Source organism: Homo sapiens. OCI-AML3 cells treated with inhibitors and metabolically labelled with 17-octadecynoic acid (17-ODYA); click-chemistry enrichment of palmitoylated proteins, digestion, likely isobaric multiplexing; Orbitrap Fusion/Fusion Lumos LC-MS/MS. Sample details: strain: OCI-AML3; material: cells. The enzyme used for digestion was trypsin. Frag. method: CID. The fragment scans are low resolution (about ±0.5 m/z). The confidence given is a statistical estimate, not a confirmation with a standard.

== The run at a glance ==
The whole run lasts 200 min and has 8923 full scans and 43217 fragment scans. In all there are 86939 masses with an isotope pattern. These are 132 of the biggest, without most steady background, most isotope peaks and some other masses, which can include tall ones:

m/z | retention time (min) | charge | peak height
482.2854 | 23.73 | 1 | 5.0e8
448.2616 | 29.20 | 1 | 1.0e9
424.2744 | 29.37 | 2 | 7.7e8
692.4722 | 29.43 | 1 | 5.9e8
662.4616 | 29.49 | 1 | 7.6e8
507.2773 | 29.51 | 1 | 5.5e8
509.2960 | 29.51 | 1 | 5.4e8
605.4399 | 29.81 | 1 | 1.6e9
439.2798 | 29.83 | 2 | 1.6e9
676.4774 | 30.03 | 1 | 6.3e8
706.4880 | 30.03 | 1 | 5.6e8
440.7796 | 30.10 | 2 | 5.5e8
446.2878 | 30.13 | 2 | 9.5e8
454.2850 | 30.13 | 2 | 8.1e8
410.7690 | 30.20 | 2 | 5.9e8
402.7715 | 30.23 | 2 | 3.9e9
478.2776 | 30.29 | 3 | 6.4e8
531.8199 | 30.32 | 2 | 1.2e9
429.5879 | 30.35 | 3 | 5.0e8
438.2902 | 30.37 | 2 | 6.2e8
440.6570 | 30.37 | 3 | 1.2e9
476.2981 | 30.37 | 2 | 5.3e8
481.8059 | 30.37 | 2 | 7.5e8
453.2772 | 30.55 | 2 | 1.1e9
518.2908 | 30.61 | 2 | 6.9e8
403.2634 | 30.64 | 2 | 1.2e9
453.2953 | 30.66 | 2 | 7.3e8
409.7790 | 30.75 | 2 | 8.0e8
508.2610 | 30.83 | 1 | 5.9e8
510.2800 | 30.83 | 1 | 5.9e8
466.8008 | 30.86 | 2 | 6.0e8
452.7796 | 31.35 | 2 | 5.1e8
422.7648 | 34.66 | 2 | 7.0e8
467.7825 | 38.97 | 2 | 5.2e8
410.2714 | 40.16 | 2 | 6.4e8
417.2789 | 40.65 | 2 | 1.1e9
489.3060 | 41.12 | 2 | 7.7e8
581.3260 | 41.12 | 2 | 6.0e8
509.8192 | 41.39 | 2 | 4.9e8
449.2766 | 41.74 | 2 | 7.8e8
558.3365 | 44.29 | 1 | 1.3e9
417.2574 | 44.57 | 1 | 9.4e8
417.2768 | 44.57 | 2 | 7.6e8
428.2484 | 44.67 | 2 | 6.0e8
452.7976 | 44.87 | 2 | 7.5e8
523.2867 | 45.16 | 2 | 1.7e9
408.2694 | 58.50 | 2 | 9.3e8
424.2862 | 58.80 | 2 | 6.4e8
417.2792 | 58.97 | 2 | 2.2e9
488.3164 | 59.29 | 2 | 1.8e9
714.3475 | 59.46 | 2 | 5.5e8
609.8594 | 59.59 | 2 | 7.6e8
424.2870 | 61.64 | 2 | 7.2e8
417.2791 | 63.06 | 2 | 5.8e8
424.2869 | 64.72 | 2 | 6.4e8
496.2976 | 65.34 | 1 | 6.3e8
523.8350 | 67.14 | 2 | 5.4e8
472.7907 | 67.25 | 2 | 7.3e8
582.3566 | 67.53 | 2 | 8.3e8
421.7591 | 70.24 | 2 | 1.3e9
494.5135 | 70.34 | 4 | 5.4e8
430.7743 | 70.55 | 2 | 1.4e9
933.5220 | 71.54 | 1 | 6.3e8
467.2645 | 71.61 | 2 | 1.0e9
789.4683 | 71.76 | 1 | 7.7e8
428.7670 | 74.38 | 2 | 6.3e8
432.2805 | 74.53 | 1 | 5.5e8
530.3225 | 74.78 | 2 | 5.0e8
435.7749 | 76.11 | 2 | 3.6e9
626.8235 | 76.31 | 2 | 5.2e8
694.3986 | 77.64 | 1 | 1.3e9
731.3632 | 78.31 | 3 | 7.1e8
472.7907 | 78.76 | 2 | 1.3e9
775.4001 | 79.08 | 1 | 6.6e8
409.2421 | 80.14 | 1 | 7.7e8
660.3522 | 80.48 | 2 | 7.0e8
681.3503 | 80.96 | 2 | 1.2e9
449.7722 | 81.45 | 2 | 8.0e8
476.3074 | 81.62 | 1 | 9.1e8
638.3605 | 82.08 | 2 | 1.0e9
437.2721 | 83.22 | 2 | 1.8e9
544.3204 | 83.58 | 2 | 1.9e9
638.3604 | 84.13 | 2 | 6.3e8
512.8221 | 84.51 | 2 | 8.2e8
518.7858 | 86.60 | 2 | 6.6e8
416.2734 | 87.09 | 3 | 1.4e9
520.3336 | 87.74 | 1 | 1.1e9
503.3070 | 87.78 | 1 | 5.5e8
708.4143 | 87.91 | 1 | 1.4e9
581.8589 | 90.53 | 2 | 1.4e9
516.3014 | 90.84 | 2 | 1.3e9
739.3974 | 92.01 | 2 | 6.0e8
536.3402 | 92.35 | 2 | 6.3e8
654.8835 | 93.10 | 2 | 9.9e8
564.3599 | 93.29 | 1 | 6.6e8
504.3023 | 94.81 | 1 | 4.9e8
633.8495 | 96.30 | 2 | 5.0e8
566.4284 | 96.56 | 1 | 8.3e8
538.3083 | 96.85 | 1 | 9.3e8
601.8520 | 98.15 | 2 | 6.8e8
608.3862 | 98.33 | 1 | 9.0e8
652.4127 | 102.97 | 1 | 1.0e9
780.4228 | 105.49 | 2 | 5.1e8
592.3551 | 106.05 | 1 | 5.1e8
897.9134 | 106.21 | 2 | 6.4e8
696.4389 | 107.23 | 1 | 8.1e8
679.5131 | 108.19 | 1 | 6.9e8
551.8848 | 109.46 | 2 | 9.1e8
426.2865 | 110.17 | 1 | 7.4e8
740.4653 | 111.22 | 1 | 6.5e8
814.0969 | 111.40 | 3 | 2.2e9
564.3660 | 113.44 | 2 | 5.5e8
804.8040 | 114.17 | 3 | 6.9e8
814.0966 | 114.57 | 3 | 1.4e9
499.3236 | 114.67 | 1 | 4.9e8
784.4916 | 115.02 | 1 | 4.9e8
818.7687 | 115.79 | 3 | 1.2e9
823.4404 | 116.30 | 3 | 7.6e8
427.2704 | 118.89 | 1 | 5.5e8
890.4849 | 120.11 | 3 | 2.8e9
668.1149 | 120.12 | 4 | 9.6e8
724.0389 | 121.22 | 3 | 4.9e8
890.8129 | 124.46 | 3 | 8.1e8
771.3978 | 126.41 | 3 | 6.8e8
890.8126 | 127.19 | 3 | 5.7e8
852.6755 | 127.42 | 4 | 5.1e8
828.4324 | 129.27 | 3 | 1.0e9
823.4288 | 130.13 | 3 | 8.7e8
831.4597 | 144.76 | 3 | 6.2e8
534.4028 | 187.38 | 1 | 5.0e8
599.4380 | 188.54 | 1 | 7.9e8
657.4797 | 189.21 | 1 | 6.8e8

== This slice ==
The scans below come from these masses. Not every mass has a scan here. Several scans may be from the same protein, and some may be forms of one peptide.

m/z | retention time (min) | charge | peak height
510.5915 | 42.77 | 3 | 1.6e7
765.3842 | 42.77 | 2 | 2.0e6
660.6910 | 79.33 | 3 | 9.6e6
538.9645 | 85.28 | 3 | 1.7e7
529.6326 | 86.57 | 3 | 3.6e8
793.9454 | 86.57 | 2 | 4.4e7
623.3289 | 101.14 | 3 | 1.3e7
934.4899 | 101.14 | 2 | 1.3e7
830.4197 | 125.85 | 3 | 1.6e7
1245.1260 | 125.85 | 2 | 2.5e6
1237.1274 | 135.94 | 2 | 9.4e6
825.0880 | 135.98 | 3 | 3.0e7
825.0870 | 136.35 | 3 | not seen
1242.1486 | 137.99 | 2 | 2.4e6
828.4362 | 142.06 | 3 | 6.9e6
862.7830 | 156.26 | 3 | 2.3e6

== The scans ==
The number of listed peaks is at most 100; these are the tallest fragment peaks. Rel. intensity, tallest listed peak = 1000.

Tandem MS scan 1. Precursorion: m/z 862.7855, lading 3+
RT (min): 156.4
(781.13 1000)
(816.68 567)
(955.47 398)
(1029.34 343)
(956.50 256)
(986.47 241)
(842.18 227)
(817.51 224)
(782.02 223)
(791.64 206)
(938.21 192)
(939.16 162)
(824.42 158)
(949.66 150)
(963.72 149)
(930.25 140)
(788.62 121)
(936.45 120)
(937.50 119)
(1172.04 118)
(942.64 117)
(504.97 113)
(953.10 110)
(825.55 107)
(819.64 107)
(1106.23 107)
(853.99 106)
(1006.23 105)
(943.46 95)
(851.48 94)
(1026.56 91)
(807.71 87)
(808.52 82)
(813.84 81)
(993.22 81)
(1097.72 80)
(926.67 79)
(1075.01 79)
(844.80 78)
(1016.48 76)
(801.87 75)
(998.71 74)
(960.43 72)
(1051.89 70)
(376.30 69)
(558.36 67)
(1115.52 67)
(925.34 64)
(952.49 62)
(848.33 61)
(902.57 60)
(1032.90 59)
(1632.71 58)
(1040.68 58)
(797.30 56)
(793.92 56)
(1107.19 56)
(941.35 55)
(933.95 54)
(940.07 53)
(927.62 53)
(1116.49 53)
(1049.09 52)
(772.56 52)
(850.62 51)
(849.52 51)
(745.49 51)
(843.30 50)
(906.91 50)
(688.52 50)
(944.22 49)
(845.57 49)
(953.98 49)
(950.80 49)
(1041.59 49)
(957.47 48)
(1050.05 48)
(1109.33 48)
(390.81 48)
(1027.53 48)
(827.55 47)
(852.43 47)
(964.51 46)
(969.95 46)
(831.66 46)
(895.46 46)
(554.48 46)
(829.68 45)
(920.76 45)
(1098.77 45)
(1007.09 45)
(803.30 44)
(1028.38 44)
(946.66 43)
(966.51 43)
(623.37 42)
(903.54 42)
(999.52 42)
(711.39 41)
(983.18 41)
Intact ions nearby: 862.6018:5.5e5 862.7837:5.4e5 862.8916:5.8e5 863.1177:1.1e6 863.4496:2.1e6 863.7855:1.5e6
Peptide candidates:
* (tmt)-NVSTGDVNVEMNAAPGVDLTQLL: 90%
Fragment ions: b13++ 781.13; b14++ 816.68; y9 955.47; y9 isotope 956.50; b21++ 1172.04; y10 1026.56; b8 1016.48; b9 1115.52; b7 902.57; b9 isotope 1116.49; b12++ 745.49; y10 isotope 1027.53; b6 803.30; b7 isotope 903.54

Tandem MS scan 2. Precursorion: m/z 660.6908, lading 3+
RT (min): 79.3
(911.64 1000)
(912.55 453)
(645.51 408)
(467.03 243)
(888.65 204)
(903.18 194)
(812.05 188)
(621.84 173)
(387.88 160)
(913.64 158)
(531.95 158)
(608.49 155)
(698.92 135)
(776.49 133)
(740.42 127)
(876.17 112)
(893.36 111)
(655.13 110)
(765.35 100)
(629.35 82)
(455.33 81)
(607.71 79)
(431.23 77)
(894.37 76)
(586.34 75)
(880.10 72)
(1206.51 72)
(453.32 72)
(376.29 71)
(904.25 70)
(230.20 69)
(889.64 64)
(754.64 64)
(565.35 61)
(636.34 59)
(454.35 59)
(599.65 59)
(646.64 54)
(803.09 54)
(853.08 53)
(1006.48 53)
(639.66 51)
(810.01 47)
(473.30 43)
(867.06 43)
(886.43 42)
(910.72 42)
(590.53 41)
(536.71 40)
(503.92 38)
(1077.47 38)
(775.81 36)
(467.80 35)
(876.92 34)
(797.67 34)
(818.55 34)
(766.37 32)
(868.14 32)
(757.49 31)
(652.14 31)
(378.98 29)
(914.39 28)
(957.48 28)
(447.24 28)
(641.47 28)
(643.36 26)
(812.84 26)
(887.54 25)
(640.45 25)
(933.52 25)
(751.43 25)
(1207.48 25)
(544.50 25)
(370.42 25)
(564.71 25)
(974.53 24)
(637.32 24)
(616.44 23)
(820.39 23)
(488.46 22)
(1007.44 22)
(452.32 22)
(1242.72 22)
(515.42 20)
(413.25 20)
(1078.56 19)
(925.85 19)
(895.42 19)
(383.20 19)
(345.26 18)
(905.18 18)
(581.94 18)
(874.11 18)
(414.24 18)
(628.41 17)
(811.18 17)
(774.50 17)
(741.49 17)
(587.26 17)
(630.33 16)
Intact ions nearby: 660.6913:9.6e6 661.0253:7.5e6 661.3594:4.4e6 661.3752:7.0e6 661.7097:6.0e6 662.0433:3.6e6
Peptide candidates:
* (tmt)-S(fo)QYEQLAEQNRK(tmt): 90%
Fragment ions: y5 903.18; y4++ 387.88; y2 531.95; y8++ 608.49; b5-NH3 876.17; b5 893.36; b4 765.35; y3-NH3 629.35; b5 isotope 894.37; b8 1206.51; y5 isotope 904.25; b6 1006.48; b7 1077.47; b4 isotope 766.37; b8 isotope 1207.48; y6 974.53; b6 isotope 1007.44; b7 isotope 1078.56; y3-NH3 isotope 630.33

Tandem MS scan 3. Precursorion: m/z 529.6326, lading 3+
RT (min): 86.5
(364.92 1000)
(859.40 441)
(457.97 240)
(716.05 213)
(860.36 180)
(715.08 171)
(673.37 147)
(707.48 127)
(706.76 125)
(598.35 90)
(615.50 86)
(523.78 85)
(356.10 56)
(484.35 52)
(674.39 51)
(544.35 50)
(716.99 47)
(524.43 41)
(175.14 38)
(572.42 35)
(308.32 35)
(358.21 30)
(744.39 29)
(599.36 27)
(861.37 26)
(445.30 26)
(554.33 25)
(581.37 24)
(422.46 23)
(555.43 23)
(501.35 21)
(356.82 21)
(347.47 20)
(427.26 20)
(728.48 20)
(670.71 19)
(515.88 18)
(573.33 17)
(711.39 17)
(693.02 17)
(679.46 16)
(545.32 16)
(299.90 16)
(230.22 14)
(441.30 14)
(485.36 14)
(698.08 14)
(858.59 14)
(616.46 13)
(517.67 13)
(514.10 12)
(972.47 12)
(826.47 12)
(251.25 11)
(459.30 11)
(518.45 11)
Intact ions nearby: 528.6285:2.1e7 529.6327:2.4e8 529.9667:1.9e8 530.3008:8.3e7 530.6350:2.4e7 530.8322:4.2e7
Peptide candidates:
* (tmt)-QSVEADINGLRR: 99%
Fragment ions: y6++ 364.92; b6 859.40; y8++ 457.97; b6 isotope 860.36; b4 673.37; b11++ 706.76; y5-NH3 598.35; y11++ or y5 615.50; p-H2O+++ 523.78; y4-NH3 484.35; b4 isotope 674.39; b3 544.35; y1 175.14; y5++ 308.32; b1 358.21; b5 744.39; y5-NH3 isotope 599.36; b2 445.30; y7++ 422.46; y4 501.35; y6 728.48; b3 isotope 545.32; y4-NH3 isotope 485.36; b7 972.47

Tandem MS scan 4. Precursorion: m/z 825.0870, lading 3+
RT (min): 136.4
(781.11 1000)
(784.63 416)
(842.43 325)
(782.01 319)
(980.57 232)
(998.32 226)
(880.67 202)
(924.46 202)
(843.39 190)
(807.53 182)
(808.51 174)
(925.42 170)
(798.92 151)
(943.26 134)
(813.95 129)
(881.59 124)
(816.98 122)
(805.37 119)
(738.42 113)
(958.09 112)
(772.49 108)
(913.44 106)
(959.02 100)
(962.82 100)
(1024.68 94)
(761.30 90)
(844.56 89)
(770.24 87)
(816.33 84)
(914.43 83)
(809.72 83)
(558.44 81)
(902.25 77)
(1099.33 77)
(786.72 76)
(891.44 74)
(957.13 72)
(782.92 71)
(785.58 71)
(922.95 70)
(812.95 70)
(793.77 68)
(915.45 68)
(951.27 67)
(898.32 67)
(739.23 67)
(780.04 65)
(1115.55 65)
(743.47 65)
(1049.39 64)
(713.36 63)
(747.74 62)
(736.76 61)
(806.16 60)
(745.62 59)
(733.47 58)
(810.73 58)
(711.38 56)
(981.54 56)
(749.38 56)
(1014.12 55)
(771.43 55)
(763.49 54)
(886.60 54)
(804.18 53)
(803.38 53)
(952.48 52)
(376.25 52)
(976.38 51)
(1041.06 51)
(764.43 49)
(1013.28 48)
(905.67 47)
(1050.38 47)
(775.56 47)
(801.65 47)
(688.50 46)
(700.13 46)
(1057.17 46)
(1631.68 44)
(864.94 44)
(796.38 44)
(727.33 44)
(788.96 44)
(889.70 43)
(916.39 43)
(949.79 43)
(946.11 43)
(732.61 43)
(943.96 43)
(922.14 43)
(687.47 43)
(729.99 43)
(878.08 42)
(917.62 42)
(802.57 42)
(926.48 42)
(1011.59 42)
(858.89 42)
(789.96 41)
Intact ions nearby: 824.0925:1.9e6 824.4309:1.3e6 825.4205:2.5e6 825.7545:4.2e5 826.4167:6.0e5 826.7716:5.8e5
Against scan 1, this peptide measures about 113.10 Da lighter. Recurring here: that scan's b6, b9, b13++ and b14++. Shifted by that mass: scan 1's y9 to 842.43 (y8 here), y10 to 913.44 (y9 here).
Peptide candidates:
* (tmt)-NVSTGDVNVEMNAAPGVDLTQL: 85%
* something else: 15%
Fragment ions: b13++ 781.11; y8 842.43; y8 isotope 843.39; b14-H2O++ 807.53; b17++ 943.26; y9 913.44; b14++ 816.33; b9++ 558.44; b9 1115.55; b6 803.38; b14 1631.68; b15++ 864.94

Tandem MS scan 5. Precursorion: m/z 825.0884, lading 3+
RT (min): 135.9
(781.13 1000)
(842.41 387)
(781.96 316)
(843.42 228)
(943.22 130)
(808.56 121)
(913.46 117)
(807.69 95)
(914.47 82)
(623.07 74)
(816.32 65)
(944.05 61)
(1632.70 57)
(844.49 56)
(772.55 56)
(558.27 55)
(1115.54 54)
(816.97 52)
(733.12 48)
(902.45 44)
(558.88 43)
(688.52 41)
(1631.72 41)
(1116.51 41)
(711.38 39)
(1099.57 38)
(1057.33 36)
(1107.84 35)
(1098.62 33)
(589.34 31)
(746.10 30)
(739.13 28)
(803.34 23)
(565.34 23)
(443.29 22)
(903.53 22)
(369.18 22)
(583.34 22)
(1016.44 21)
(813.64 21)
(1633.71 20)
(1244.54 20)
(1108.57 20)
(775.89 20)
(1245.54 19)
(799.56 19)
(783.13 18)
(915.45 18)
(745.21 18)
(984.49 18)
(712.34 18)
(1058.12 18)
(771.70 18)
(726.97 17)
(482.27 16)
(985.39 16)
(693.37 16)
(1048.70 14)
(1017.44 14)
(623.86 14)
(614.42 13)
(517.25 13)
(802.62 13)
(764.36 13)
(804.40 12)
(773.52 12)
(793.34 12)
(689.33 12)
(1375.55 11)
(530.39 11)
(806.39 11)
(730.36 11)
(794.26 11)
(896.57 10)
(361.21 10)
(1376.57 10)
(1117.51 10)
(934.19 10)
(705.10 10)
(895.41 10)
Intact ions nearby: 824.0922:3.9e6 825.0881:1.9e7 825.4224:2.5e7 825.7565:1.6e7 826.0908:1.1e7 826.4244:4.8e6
Same precursor as scan 4 and at about the same time. Recurring here: that scan's b6, b9, b13++, b14, b14++, b17++, y8 and y9.
Peptide candidates:
* (tmt)-NVSTGDVNVEMNAAPGVDLTQL: 99%
Fragment ions: b13++ 781.13; y8 842.41; y8 isotope 843.42; b17++ 943.22; y9 913.46; b14-H2O++ 807.69; y9 isotope 914.47; b14++ 816.32; b9 1115.54; b7 902.45; b14 1631.72; b9 isotope 1116.51; y5 589.34; b6 803.34; b2 443.29; b7 isotope 903.53; b8 1016.44; b10 1244.54; b10 isotope 1245.54; b8 isotope 1017.44; b6 isotope 804.40

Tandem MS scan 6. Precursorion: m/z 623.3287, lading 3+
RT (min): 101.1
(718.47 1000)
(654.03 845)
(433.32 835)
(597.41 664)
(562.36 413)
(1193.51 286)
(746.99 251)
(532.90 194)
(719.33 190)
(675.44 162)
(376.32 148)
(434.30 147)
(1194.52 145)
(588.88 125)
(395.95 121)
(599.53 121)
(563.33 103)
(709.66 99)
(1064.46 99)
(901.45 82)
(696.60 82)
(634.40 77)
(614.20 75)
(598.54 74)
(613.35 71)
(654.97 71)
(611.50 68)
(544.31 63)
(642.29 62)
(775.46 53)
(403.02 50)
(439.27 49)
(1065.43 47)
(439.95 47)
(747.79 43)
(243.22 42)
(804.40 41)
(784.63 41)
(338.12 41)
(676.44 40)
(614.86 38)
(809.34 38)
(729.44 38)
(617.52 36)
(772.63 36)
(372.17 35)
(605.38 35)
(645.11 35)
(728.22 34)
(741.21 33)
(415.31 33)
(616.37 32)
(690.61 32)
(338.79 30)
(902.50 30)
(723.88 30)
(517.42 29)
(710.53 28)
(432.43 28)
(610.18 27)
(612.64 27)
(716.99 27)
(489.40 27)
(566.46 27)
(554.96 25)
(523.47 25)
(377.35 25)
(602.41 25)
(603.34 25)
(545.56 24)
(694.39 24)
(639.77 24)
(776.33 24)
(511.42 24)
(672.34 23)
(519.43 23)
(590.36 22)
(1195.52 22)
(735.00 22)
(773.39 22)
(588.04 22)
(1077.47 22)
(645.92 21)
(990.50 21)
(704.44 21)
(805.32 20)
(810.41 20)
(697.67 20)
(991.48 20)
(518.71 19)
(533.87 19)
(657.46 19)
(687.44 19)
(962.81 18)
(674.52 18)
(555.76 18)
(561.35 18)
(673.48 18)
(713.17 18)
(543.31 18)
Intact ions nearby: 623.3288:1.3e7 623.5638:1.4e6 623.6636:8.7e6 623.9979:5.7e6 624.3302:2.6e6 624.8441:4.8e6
Peptide candidates:
* (tmt)-ALEES(fo)NYELEGK(tmt): 85%
* something else: 15%
Fragment ions: b10++ 718.47; b9++ 654.03; y2 433.32; b8++ 597.41; y3 562.36; b8 1193.51; b11++ 746.99; b7++ 532.90; y4 675.44; y1 376.32; y2 isotope 434.30; b8 isotope 1194.52; y3 isotope 563.33; b7 1064.46; b6 901.45; y3-H2O 544.31; b7 isotope 1065.43; y5 804.40; y4 isotope 676.44; y2-H2O 415.31; b6 isotope 902.50; y1 isotope 377.35; b4 672.34; y5 isotope 805.32; b3 543.31

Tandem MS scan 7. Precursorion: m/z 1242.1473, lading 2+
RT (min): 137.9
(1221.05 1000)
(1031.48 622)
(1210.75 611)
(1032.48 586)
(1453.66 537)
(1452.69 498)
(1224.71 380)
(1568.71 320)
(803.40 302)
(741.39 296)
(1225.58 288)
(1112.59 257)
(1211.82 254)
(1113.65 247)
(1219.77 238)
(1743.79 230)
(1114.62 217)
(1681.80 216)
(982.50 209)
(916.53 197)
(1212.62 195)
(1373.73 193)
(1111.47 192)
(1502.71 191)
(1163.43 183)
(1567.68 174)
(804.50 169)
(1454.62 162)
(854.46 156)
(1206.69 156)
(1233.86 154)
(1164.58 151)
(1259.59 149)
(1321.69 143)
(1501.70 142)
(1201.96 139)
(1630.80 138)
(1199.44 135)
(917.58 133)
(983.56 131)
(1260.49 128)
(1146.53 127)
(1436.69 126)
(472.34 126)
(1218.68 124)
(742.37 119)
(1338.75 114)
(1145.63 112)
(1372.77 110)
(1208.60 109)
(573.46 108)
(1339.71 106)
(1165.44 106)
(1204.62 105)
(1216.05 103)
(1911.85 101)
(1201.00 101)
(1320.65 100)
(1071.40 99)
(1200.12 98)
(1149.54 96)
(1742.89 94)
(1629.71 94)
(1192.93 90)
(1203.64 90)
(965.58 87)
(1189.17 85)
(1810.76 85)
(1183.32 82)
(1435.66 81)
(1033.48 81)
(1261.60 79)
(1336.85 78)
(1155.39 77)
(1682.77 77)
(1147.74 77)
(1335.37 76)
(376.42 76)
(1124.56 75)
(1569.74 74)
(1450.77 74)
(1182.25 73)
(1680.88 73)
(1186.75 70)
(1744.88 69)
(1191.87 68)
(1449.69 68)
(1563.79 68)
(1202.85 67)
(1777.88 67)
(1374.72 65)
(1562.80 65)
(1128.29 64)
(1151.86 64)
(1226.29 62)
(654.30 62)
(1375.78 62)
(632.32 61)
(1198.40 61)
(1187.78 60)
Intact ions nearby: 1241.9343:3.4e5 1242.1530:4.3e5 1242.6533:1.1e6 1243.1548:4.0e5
Peptide candidates:
* (tmt)-ELTTEIDNNIEQISS(fo)YK(tmt): 75%
* (tmt)-ELTTEIDNNIEQIS(fo)SYK(tmt): 10%
Same sequence; the site is what is uncertain.
Fragment ions for the first candidate: b7 1031.48; y10 isotope 1453.66; y10 1452.69; y8 1224.71; b5 803.40; y4 741.39; y8 isotope 1225.58; y6 982.50; b6 916.53; y7 1111.47; y11 1567.68; b5 isotope 804.50; y5 854.46; b9 1259.59; y9-NH3 1321.69; b11 1501.70; b6 isotope 917.58; y6 isotope 983.56; b9 isotope 1260.49; b2 472.34; y4 isotope 742.37; y9 1338.75; b8 1145.63; b10 1372.77; b3 573.46; y9 isotope 1339.71; y9-H2O 1320.65; b13 1742.89; b12 1629.71; y6-NH3 965.58; y10-NH3 1435.66; y1 376.42; y12 1680.88; y3 654.30

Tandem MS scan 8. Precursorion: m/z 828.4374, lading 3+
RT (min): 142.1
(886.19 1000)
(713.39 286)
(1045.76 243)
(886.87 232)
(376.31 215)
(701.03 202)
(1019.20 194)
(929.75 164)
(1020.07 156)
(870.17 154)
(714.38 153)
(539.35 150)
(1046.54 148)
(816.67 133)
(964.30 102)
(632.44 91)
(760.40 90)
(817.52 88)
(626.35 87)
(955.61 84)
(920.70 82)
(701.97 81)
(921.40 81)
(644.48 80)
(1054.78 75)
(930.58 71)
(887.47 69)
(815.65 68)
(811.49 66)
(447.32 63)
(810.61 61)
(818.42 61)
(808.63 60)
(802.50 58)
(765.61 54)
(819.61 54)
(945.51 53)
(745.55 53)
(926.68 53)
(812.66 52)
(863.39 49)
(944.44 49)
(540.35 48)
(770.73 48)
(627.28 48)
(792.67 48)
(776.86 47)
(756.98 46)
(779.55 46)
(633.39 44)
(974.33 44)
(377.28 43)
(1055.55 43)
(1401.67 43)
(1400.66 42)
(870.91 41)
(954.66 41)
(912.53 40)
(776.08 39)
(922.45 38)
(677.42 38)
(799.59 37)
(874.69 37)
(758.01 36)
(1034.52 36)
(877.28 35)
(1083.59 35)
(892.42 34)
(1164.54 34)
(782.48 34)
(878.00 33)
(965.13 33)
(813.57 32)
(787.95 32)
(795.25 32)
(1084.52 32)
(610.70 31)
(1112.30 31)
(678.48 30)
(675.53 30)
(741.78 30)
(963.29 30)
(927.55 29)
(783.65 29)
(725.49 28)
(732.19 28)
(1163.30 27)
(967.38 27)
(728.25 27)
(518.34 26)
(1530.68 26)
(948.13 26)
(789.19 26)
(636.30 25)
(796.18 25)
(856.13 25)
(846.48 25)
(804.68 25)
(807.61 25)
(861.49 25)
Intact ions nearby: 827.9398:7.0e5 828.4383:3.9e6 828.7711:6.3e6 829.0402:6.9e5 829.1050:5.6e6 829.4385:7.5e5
Peptide candidates:
* (tmt)-ELTT(fo)EIDNNIEQISSYK(tmt): 45%
* (tmt)-ELT(fo)TEIDNNIEQISSYK(tmt): 40%
* something else: 15%
Same sequence; the site is what is uncertain.
Fragment ions for the first candidate: b13++ 886.19; y4 713.39; b16-H2O++ 1045.76; y1 376.31; b10++ 701.03; b14++ 929.75; y4 isotope 714.38; y2 539.35; y3 626.35; b14-H2O++ 920.70; b6 944.44; y2 isotope 540.35; y1 isotope 377.28; b10 isotope 1401.67; b10 1400.66; y6 954.66; y7 1083.59

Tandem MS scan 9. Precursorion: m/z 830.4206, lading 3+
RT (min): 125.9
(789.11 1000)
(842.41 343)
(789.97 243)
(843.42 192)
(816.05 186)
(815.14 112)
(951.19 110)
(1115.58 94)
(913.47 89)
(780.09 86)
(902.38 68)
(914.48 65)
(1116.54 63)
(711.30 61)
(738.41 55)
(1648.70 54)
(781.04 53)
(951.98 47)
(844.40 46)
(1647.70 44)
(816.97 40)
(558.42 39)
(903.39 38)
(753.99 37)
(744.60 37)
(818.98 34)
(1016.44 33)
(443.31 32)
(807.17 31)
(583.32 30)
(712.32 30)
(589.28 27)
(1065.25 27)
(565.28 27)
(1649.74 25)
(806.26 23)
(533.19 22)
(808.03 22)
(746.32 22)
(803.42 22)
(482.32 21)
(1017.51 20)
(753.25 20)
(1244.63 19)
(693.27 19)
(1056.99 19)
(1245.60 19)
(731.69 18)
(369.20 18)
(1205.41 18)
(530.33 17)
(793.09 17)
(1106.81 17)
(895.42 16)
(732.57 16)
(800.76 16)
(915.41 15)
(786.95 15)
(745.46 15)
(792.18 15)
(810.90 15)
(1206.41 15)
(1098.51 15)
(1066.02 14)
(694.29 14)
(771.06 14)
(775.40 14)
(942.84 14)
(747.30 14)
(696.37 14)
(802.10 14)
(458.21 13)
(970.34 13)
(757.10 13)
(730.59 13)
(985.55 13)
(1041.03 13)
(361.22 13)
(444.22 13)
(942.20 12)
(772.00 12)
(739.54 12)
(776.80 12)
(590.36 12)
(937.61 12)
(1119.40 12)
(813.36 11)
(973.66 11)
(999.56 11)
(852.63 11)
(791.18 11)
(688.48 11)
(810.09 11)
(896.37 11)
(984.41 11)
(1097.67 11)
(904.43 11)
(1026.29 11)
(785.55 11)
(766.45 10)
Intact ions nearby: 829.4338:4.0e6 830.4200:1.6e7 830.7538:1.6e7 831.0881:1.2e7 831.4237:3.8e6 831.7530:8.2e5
Against scan 5, the neutral mass is about 16.00 Da heavier. The peaks in common include scan 5's b2, b6, b7, b8, b9, y5, y8 and y9. Moved by the same mass, divided by the ion's charge: scan 5's b13++ to 789.11, b14 to 1647.70, b17++ to 951.19.
Peptide candidates:
* (tmt)-NVSTGDVNVEM(ox)NAAPGVDLTQL: 99%
Fragment ions: b13++ 789.11; y8 842.41; y8 isotope 843.42; b14-H2O++ 815.14; b17++ 951.19; b9 1115.58; y9 913.47; b13-H2O++ 780.09; b7 902.38; y9 isotope 914.48; b9 isotope 1116.54; b14 isotope 1648.70; b14 1647.70; b7 isotope 903.39; b8 1016.44; b2 443.31; y5 589.28; b6 803.42; b8 isotope 1017.51; b2 isotope 444.22; y5 isotope 590.36

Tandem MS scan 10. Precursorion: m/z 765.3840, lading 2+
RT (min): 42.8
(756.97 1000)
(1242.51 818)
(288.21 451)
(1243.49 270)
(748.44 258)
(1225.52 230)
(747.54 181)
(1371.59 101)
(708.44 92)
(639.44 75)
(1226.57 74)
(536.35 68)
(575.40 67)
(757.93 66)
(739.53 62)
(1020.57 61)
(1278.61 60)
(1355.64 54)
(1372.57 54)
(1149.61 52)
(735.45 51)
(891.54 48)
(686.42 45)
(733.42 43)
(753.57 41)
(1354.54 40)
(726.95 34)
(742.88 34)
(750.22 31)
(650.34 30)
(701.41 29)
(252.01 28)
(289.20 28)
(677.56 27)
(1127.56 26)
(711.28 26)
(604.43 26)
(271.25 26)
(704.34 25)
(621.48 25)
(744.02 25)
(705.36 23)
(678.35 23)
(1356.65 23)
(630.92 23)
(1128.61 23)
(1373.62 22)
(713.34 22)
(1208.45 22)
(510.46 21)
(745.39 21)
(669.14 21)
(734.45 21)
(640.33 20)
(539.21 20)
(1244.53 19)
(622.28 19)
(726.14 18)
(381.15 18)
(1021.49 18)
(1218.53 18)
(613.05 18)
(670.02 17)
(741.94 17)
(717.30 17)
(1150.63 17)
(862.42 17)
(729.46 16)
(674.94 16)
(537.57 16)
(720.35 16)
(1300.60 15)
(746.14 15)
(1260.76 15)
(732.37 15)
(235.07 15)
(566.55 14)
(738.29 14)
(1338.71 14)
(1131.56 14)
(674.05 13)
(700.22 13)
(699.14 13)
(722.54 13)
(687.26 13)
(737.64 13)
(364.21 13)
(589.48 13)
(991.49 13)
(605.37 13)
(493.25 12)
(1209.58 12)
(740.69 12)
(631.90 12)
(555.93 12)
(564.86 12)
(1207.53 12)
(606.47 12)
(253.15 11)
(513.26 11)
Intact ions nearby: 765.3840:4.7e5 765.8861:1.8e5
Peptide candidates:
* NHEEEMK(tmt)DLR: 99%
Fragment ions: b8 1242.51; y2 288.21; b8 isotope 1243.49; b8-NH3 1225.52; y9++ 708.44; b8-NH3 isotope 1226.57; y7++ 575.40; y6 1020.57; y8 1278.61; b9 1355.64; y7 1149.61; y5 891.54; b2 252.01; b7 1127.56; y2-NH3 271.25; b9 isotope 1356.65; b7 isotope 1128.61; y6 isotope 1021.49; y7 isotope 1150.63

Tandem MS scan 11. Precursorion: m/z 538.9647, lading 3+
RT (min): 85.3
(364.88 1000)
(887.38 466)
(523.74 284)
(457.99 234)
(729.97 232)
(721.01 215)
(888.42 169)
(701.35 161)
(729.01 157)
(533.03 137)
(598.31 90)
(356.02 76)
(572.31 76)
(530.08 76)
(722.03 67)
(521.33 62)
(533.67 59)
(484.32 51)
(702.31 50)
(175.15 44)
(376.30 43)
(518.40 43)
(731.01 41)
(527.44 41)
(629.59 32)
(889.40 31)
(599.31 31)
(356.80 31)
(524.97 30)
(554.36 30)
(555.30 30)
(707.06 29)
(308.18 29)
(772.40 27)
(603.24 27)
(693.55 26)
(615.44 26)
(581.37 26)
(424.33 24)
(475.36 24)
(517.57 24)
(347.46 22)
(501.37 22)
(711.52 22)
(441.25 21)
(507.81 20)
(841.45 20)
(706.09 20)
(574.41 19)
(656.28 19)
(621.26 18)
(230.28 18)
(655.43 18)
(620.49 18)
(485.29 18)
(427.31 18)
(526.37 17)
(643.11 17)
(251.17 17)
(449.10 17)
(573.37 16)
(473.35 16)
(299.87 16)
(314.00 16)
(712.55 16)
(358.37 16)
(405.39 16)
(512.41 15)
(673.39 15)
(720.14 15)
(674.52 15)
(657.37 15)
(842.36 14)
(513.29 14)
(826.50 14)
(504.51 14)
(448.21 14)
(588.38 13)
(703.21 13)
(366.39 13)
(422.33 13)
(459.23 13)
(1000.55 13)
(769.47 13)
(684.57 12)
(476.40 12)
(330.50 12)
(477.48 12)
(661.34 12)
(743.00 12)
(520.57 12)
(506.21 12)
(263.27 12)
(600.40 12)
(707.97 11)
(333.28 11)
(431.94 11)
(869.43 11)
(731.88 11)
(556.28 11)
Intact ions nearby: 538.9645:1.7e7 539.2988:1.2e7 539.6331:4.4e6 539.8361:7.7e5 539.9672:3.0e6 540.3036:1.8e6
Relative to scan 3, this peptide measures about 28.00 Da heavier. The peaks in common include scan 3's y1, y4, y6++ and y8++. Shifted by that mass, divided by the ion's charge: that scan's b3 to 572.31, b4 to 701.35, b5 to 772.40, b6 to 887.38, b11++ to 721.01.
Peptide candidates:
* (tmt)-QS(fo)VEADINGLRR: 90%
Fragment ions: y6++ 364.88; b6 887.38; y8++ 457.99; b11++ 721.01; b6 isotope 888.42; b4 701.35; p-H2O+++ 533.03; y5-NH3 598.31; b3 572.31; y4-NH3 484.32; b4 isotope 702.31; y1 175.15; y11++ 629.59; y5-NH3 isotope 599.31; b3-H2O 554.36; b5 772.40; y5 615.44; y4 501.37; y4-NH3 isotope 485.29; b3 isotope 573.37

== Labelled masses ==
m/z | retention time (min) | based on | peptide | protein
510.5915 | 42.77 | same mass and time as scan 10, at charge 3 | NHEEEMK(tmt)DLR | KRT10 (or a close relative), a contaminant
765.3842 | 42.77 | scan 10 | NHEEEMK(tmt)DLR | KRT10 (or a close relative), a contaminant
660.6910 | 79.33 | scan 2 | (tmt)-S(fo)QYEQLAEQNRK(tmt) | KRT10 (or a close relative), a contaminant
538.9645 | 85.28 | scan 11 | (tmt)-QS(fo)VEADINGLRR | KRT10 (or a close relative), a contaminant
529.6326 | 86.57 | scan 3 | (tmt)-QSVEADINGLRR | KRT10 (or a close relative), a contaminant
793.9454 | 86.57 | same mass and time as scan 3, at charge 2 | (tmt)-QSVEADINGLRR | KRT10 (or a close relative), a contaminant
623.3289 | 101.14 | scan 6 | (tmt)-ALEES(fo)NYELEGK(tmt) | KRT10 (or a close relative), a contaminant
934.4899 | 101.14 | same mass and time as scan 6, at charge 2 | (tmt)-ALEES(fo)NYELEGK(tmt) | KRT10 (or a close relative), a contaminant
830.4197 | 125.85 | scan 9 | (tmt)-NVSTGDVNVEM(ox)NAAPGVDLTQL | KRT10 (or a close relative), a contaminant
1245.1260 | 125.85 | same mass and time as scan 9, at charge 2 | (tmt)-NVSTGDVNVEM(ox)NAAPGVDLTQL | KRT10 (or a close relative), a contaminant
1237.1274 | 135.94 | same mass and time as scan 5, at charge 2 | (tmt)-NVSTGDVNVEMNAAPGVDLTQL | KRT10 (or a close relative), a contaminant
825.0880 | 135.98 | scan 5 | (tmt)-NVSTGDVNVEMNAAPGVDLTQL | KRT10 (or a close relative), a contaminant
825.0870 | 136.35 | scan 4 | (tmt)-NVSTGDVNVEMNAAPGVDLTQL | KRT10 (or a close relative), a contaminant
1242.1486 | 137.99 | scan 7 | (tmt)-ELTTEIDNNIEQISS(fo)YK(tmt) (site uncertain) | KRT10 (or a close relative), a contaminant
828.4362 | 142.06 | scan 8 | (tmt)-ELTT(fo)EIDNNIEQISSYK(tmt) (site uncertain) | KRT10 (or a close relative), a contaminant
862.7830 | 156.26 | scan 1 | (tmt)-NVSTGDVNVEMNAAPGVDLTQLL | KRT10 (or a close relative), a contaminant

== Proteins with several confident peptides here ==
- Scans 1, 2, 3, 4, 5, 6, 7, 8, 9, 10 and 11: 7 peptides of Keratin, type I cytoskeletal 10 (KRT10, P13645), a common contaminant. These scans cover residues 166-177, 246-257, 286-318, 323-334 and 346-362 of its 584 residues. 1 of the peptides could also come from a close relative.